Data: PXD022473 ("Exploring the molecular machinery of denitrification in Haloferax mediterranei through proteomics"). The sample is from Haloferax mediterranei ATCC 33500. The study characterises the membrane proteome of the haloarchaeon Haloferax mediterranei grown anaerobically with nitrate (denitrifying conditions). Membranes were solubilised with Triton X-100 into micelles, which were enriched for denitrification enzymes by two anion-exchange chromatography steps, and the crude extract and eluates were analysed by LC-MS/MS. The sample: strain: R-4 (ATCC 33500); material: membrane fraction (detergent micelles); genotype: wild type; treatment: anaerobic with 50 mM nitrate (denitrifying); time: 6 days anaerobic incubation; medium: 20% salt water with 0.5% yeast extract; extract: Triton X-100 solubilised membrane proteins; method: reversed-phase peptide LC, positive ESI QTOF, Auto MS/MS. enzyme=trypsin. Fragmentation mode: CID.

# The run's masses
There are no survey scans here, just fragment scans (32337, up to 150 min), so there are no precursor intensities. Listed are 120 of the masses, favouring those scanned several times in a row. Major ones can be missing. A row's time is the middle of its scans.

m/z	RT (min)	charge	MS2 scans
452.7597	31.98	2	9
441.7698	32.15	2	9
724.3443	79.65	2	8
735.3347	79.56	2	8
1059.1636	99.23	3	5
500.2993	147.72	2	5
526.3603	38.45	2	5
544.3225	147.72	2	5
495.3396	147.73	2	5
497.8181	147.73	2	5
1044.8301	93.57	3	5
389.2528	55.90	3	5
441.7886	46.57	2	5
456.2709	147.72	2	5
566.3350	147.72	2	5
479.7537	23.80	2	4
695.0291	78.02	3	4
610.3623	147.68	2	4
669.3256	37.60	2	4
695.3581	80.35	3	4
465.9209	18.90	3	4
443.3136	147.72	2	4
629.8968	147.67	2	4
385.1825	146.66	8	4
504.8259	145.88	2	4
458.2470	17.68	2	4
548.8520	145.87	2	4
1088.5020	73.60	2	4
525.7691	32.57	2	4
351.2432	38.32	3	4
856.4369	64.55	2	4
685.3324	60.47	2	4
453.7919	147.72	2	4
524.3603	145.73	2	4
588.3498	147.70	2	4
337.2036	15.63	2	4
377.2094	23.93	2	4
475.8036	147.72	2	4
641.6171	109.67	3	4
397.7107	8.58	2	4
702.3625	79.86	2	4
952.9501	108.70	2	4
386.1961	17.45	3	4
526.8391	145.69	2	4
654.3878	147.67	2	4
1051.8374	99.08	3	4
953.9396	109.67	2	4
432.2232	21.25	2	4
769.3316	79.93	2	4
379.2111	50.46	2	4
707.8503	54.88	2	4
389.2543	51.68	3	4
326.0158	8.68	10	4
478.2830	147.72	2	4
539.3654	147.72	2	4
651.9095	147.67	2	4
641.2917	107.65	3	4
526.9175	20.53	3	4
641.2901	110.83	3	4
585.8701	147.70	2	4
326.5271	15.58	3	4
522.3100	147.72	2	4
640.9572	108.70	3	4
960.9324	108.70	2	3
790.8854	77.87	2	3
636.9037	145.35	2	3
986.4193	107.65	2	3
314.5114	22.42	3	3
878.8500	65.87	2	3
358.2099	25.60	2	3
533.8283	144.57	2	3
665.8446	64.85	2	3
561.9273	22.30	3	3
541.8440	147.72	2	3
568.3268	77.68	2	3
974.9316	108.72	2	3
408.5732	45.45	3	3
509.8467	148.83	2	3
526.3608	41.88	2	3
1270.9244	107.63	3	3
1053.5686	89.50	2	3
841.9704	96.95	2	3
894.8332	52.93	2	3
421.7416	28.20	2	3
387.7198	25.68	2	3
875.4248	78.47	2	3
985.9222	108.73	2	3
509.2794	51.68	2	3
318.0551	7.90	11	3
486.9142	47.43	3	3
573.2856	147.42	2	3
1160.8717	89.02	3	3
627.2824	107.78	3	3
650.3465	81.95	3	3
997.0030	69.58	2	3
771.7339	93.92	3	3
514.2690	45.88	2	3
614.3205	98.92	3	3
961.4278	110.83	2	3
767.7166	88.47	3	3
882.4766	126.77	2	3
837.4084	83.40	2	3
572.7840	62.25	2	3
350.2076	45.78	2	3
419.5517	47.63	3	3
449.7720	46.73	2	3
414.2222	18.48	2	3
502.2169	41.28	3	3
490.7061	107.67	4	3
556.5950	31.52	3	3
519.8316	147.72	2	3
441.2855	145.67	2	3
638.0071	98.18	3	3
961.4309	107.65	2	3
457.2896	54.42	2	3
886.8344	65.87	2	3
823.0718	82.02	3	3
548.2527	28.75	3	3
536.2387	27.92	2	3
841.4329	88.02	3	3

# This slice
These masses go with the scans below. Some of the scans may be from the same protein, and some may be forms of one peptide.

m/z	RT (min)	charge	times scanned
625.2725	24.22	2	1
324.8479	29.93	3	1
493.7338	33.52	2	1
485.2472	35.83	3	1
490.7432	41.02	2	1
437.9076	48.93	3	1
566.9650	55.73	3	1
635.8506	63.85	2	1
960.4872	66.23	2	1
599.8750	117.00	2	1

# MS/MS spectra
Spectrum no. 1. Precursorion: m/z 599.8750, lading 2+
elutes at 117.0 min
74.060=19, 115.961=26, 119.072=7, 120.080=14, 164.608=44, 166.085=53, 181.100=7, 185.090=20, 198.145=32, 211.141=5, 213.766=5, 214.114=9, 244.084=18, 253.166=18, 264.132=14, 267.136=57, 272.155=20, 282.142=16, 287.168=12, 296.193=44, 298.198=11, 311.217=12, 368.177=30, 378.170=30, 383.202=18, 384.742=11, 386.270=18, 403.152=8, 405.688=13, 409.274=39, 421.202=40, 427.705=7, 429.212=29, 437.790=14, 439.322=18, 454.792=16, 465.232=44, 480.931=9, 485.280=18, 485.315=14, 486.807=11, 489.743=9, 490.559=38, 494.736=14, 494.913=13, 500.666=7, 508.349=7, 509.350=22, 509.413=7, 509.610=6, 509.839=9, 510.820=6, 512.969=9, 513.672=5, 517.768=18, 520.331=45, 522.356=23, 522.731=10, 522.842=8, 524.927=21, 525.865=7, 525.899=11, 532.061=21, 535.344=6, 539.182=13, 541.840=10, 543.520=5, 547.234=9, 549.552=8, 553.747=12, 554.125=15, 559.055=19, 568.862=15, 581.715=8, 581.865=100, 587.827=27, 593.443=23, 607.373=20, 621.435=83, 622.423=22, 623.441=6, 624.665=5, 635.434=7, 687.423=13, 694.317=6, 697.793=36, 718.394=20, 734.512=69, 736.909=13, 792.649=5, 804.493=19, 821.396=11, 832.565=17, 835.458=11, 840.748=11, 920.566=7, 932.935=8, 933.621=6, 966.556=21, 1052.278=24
Peaks accounted for:
166.09	y1+ +F
267.14	y2+ +T
368.18	y3+ +T
465.23	y4+ +P
211.14	b2+ +IP
409.27	b4+ +VV
522.36	b5+ +L
621.44	b6+ +V
734.51	b7+ +I
296.19	internal PVV
74.06	imm(T)
120.08	imm(F)
What it could be:
1. IPVVLVIPTTF	99%
Protein: Presenilin-like membrane protease, A22 family (HFX_1114, I3R3M0)

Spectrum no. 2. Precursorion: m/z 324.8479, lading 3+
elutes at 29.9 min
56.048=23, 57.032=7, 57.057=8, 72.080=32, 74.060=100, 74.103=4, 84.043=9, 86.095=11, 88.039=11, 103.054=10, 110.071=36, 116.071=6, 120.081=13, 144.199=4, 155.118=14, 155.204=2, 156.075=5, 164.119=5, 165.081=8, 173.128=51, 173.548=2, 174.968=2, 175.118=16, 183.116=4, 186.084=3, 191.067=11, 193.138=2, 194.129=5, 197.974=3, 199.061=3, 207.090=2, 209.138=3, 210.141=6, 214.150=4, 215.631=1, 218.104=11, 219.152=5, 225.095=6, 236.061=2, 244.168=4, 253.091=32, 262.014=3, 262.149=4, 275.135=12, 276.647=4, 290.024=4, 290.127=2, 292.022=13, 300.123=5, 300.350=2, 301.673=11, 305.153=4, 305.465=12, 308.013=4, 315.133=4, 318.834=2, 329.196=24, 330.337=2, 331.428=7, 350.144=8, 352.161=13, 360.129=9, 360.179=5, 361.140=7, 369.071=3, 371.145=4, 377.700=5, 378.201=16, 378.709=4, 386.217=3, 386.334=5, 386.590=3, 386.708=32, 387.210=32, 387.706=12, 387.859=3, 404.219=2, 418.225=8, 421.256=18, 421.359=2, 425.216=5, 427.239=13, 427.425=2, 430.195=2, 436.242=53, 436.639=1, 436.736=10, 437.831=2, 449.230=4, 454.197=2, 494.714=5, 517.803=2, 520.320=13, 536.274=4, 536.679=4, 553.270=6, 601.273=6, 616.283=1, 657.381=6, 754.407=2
Peaks accounted for:
175.12	y1+ +R
421.26	y3+ +FV
520.32	y4+ +V
657.38	y5+ +H
329.20	y5++
386.71	y6++ +D
436.24	y7++ +V
276.65	b5++
754.41	y6-H2O+
377.70	y6-H2O++
378.20	y6-NH3++
427.24	y7-H2O++
183.12	b2-H2O+
218.10	b4-H2O++
74.06	a1+
173.13	a2+
253.09	internal DH
352.16	internal VDH
72.08	imm(V)
88.04	imm(D)
110.07	imm(H)
120.08	imm(F)
387.21	y6++ isotope
What it could be:
1. TVDHVFVR	99%
Protein: Endonuclease/exonuclease/phosphatase (BM92_06500, M0J373)

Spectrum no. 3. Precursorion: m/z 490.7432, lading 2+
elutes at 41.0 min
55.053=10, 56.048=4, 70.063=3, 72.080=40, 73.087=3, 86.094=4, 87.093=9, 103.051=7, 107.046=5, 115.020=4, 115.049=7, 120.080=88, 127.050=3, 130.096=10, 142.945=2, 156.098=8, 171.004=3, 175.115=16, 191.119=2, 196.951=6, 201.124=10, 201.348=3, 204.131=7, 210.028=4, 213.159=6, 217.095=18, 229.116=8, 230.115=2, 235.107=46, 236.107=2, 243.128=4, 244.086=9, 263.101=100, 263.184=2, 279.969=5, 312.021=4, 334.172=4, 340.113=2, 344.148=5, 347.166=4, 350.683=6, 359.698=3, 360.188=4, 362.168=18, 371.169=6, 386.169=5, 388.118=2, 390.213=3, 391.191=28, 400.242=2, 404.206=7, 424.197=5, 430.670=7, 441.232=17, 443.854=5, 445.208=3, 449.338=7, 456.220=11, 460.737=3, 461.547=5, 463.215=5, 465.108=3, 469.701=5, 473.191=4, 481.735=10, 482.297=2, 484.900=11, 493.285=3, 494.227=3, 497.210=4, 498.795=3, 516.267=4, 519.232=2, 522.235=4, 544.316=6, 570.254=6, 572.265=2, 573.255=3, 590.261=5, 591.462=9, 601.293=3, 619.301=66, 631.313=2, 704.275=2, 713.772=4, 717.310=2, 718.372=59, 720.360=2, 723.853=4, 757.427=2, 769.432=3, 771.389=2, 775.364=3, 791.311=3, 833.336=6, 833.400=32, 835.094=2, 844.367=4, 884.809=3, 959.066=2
Peaks accounted for:
175.12	y1+ +R
391.19	y3+ +TD
619.30	y5+ +EV
718.37	y6+ +V
833.40	y7+ +D
263.10	b2+ +FD
362.17	b3+ +V
601.29	y5-H2O+
350.68	y6-H2O++
572.27	b5-H2O+
235.11	a2+
334.17	a3+
481.74	precursor-H2O++
201.12	internal VT
229.12	internal VE
72.08	imm(V)
120.08	imm(F)
What it could be:
1. FDVEVTDR	75%
Protein: Uncharacterized protein (HFX_1678, I3R574), if the peptide is right

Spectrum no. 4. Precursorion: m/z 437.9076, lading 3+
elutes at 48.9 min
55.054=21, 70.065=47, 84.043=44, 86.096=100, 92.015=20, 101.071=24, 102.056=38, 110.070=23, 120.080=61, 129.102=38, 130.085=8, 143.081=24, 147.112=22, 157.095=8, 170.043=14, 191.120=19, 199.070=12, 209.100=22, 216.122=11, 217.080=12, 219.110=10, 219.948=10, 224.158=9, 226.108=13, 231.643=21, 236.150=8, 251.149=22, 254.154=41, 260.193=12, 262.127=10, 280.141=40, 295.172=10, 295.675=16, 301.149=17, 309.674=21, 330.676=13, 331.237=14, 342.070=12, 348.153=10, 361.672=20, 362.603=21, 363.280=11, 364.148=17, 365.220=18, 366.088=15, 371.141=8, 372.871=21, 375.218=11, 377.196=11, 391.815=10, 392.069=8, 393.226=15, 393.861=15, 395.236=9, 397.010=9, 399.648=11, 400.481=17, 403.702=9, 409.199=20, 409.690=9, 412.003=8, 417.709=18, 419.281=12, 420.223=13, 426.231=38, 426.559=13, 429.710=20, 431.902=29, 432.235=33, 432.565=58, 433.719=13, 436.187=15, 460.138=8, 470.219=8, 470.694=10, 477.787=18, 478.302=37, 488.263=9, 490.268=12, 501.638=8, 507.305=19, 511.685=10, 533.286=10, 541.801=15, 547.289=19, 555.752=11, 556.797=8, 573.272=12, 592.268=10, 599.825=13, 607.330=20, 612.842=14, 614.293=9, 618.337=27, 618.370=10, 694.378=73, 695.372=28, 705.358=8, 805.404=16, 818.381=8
Peaks accounted for:
147.11	y1+ +K
260.19	y2+ +L
331.24	y3+ +A
478.30	y4+ +F
694.38	y6+ +SE
143.08	b2+ +AA
280.14	b3+ +H
393.23	b4+ +I
490.27	b5+ +P
618.34	b6+ +Q
309.67	b6++
705.36	b7+ +S
417.71	b8++ +E
129.10	y1-H2O+
130.09	y1-NH3+
295.17	y5-H2O++
805.40	y7-NH3+
262.13	b3-H2O+
375.22	b4-H2O+
409.20	b8-NH3++
431.90	precursor-H2O+++
432.24	precursor-NH3+++
348.15	internal EFA
364.15	internal SEF
70.07	imm(P)
86.10	imm(L/I)
101.07	imm(Q)
102.06	imm(E)
110.07	imm(H)
120.08	imm(F)
What it could be:
1. AAHIPQSEFALK	99%
Protein: Uncharacterized protein (HFX_1678, I3R574)

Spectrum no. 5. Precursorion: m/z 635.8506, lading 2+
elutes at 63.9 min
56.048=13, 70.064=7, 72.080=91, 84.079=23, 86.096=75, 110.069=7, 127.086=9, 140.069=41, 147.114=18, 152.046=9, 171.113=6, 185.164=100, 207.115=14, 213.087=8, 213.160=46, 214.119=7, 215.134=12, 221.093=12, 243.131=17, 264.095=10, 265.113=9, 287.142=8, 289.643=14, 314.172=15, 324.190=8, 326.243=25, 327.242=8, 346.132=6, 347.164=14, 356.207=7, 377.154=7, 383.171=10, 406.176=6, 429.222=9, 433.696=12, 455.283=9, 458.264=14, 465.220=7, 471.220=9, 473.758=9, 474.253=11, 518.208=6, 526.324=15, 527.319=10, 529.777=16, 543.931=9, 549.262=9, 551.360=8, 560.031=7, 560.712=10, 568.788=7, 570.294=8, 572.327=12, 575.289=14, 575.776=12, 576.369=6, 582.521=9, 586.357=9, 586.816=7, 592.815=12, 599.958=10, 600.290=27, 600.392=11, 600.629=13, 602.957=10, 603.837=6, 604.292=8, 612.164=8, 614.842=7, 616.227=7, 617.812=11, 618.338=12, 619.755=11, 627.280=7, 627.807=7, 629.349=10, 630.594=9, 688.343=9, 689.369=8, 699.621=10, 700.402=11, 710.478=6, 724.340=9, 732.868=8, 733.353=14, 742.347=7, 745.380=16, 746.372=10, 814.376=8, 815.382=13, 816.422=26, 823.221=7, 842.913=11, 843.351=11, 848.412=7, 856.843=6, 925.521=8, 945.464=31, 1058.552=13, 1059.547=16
Peaks accounted for:
347.16	y3+ +DGR
745.38	y7+
816.42	y8+ +A
945.46	y9+ +E
1058.55	y10+ +L
529.78	y10++
213.16	b2+ +VI
326.24	b3+ +L
455.28	b4+ +E
526.32	b5+ +A
185.16	a2+
314.17	internal LEA
72.08	imm(V)
86.10	imm(L/I)
1059.55	y10+ isotope
What it could be:
1. VILEAGEVLDGR	90%
Protein: Adenylyltransferase (thiF, I3R1Z6)

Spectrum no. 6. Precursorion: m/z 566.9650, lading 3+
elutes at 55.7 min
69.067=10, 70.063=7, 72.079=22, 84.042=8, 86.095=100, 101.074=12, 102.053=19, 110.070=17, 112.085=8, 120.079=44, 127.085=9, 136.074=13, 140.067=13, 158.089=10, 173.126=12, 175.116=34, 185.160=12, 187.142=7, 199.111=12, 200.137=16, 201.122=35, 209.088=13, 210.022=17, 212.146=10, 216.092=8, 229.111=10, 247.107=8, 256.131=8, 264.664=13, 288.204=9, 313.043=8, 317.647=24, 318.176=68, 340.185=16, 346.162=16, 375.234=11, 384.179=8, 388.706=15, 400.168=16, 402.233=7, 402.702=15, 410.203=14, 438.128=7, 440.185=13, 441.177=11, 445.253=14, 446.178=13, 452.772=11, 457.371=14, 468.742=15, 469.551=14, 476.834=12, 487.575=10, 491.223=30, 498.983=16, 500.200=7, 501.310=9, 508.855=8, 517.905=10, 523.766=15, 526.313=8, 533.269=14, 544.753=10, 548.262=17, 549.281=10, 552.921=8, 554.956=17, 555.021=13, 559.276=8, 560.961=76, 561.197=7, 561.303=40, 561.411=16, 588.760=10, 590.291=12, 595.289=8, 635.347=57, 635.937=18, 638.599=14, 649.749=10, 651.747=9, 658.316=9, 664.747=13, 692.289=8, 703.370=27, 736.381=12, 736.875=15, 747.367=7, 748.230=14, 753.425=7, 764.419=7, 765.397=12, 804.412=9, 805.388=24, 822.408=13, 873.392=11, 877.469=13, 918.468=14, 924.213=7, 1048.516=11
Peaks accounted for:
175.12	y1+ +R
288.20	y2+ +L
375.23	y3+ +S
635.35	y5+ +PY
318.18	y5++
877.47	y7+ +IE
736.38	y13++
822.41	b8+
747.37	y6-NH3+
410.20	b4-H2O+
317.65	b6-H2O++
692.29	b7-NH3+
346.16	b7-H2O++
804.41	b8-H2O+
805.39	b8-NH3+
402.70	b8-H2O++
918.47	b9-NH3+
523.77	b10-H2O++
200.14	a2+
560.96	precursor-H2O+++
340.19	internal IEP
70.06	imm(P)
72.08	imm(V)
86.10	imm(L/I)
102.05	imm(E)
110.07	imm(H)
136.07	imm(Y)
What it could be:
1. QVAEHSGLIEPYSLR	90%
Protein: Uncharacterized protein (HFX_1678, I3R574)

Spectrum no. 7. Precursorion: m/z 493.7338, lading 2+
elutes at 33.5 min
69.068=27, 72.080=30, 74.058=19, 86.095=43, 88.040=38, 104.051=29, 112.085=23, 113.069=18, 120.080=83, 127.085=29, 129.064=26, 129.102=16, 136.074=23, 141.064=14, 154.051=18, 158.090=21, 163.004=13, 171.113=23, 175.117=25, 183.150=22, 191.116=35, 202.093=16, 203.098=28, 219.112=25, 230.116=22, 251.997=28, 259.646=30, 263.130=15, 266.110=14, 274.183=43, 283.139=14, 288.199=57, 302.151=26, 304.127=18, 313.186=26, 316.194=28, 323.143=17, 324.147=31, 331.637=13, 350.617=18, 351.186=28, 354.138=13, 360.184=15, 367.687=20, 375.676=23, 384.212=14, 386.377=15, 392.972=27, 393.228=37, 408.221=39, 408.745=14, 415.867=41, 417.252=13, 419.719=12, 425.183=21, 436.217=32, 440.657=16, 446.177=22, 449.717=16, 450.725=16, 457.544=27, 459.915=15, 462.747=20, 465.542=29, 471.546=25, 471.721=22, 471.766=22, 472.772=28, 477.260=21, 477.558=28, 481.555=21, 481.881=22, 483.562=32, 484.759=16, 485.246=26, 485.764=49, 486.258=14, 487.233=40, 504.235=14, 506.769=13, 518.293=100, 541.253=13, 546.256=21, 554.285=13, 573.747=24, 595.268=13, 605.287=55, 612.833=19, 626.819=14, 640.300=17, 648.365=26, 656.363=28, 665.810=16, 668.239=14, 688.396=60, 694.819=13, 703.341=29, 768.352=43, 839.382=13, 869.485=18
Peaks accounted for:
175.12	y1+ +R
274.18	y2+ +V
605.29	y5+ +SED
768.35	y6+ +Y
839.38	y7+ +A
219.11	b2+ +FA
158.09	y1-NH3+
375.68	y6-H2O++
191.12	a2+
72.08	imm(V)
88.04	imm(D)
112.09	imm(R-NH3)
120.08	imm(F)
136.07	imm(Y)
What it could be:
1. FAYSEDVR	98%
Protein: Endonuclease/exonuclease/phosphatase (BM92_06500, M0J373)

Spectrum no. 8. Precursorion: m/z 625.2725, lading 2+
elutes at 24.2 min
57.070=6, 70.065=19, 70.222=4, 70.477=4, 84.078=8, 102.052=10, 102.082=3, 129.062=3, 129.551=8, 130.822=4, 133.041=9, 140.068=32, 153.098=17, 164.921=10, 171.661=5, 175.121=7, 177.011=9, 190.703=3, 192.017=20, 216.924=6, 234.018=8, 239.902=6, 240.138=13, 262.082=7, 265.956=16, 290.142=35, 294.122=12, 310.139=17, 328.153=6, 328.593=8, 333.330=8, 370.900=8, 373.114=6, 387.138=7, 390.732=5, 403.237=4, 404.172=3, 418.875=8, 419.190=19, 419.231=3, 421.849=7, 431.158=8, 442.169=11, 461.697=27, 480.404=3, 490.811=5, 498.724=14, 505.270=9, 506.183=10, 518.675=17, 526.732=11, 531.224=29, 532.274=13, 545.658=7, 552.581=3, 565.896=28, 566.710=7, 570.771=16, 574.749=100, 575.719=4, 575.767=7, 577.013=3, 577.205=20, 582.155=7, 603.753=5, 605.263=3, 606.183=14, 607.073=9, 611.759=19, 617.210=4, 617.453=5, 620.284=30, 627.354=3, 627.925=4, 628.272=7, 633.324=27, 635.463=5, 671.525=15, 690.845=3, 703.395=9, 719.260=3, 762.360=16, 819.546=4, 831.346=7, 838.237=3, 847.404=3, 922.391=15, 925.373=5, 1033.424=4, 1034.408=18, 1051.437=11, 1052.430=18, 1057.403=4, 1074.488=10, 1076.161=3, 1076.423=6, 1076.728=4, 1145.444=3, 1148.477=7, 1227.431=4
Peaks accounted for:
175.12	y1+ +R
290.14	y2+ +D
419.19	y3+ +E
532.27	y4+ +L
633.32	y5+ +T
762.36	y6+ +E
922.39	y7+ +C[Carbamidomethyl]
461.70	y7++
1051.44	y8+ +E
1148.48	y9+ +P
574.75	y9++
328.15	b3+ +TPE
831.35	b7+
1033.42	y8-H2O+
1034.41	y8-NH3+
310.14	b3-H2O+
1057.40	b9-H2O+
70.07	imm(P)
133.04	imm(C(cam))
What it could be:
1. TPEC[Carbamidomethyl]ETLEDR	99%
Protein: Uncharacterized protein (HFX_1678, I3R574)

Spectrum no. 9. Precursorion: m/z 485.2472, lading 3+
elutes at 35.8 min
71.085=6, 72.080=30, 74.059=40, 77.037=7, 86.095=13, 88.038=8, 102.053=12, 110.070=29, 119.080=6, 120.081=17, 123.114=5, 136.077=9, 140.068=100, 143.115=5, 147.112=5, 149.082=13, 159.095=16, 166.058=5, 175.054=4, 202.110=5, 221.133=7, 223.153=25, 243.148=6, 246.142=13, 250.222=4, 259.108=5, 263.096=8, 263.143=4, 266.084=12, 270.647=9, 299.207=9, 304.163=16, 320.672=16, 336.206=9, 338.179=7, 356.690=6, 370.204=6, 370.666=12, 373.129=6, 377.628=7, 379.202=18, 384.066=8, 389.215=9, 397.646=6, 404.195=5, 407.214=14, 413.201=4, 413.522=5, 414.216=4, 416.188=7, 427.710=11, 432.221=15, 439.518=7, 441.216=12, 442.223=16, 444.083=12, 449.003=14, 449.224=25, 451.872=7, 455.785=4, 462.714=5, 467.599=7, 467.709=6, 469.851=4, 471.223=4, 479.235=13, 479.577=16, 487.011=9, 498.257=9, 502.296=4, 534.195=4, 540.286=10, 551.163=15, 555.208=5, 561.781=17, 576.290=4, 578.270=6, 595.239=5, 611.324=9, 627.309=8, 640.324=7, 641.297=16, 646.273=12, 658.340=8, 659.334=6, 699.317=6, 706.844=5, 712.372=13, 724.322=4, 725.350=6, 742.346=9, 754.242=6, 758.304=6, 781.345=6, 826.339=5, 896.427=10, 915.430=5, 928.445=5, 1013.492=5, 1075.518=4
Peaks accounted for:
304.16	y2+ +ER
441.22	y3+ +H
540.29	y4+ +V
270.65	y4++
611.32	y5+ +A
712.37	y6+ +T
356.69	y6++
407.21	y7++ +T
928.45	y8+ +D
1075.52	y9+ +F
379.20	b3+ +HLQ
641.30	b5+ +FD
742.35	b6+ +T
1013.49	b9+ +TAV
413.20	b7-H2O++
896.43	b8-H2O+
498.26	b9-H2O++
223.15	a2+
479.24	precursor-H2O+++
479.58	precursor-NH3+++
389.22	internal LQF
72.08	imm(V)
74.06	imm(T)
86.10	imm(L/I)
88.04	imm(D)
102.05	imm(E)
110.07	imm(H)
120.08	imm(F)
What it could be:
1. HLQFDTTAVHER	99%
Protein: Uncharacterized protein (HFX_1678, I3R574)

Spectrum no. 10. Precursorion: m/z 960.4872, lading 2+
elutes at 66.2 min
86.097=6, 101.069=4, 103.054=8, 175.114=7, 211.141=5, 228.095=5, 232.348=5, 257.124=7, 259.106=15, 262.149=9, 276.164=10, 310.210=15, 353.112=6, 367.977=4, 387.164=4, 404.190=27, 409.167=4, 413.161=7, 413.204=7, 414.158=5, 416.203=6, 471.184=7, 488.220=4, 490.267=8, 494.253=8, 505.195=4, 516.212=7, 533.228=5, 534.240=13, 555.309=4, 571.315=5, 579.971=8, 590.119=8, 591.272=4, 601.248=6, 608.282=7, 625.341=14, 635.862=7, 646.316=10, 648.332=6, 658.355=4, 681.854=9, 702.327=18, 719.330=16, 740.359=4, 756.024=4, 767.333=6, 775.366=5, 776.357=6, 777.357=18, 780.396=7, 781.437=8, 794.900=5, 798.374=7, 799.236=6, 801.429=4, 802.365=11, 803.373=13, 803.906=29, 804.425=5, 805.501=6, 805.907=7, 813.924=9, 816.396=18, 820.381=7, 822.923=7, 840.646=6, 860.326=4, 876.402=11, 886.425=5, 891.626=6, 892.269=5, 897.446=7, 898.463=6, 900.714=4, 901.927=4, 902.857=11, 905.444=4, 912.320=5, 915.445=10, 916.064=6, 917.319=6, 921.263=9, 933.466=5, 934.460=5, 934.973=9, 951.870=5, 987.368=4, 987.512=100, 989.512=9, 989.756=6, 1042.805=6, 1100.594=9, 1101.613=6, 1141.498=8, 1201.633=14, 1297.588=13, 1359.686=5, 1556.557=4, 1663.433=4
Peaks accounted for:
276.16	y2+ +TR
648.33	y6+
987.51	y9+ +PIE
494.25	y9++
1100.59	y10+ +I
1201.63	y11+ +T
822.92	y15++
404.19	b3+ +FQQ
533.23	b4+ +E
719.33	b6+ +SV
820.38	b7+ +T
933.47	b8+ +I
813.92	y15-H2O++
259.11	b2-NH3+
387.16	b3-NH3+
516.21	b4-NH3+
802.37	b7-H2O+
915.45	b8-H2O+
86.10	imm(L/I)
What it could be:
1. FQQESVTIPIEGSEVTR	99%
Protein: Uncharacterized protein (HFX_1678, I3R574)

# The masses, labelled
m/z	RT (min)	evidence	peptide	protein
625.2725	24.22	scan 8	TPEC[Carbamidomethyl]ETLEDR	Uncharacterized protein (I3R574)
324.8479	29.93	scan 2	TVDHVFVR	Endonuclease/exonuclease/phosphatase (M0J373)
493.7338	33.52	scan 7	FAYSEDVR	Endonuclease/exonuclease/phosphatase (M0J373)
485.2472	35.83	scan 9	HLQFDTTAVHER	Uncharacterized protein (I3R574)
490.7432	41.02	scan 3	FDVEVTDR (uncertain)	Uncharacterized protein (I3R574), if the peptide is right
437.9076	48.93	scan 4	AAHIPQSEFALK	Uncharacterized protein (I3R574)
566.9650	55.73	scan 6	QVAEHSGLIEPYSLR	Uncharacterized protein (I3R574)
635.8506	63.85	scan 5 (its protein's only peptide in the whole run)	VILEAGEVLDGR	thiF (rests on one peptide)
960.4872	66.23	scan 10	FQQESVTIPIEGSEVTR	Uncharacterized protein (I3R574)
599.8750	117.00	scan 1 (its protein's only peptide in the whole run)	IPVVLVIPTTF	Presenilin-like membrane protease, A22 family (I3R3M0) (rests on one peptide)

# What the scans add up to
- Scans 2 and 7: 2 peptides of Endonuclease/exonuclease/phosphatase (BM92_06500, M0J373). These scans cover residues 297-304 and 314-321 of its 404 residues.
- Scans 4, 6, 8, 9 and 10: 5 peptides of Uncharacterized protein (HFX_1678, I3R574). These scans cover residues 21-35, 106-122, 194-203, 333-344 and 357-368 of its 398 residues. Scan 3 may belong here too.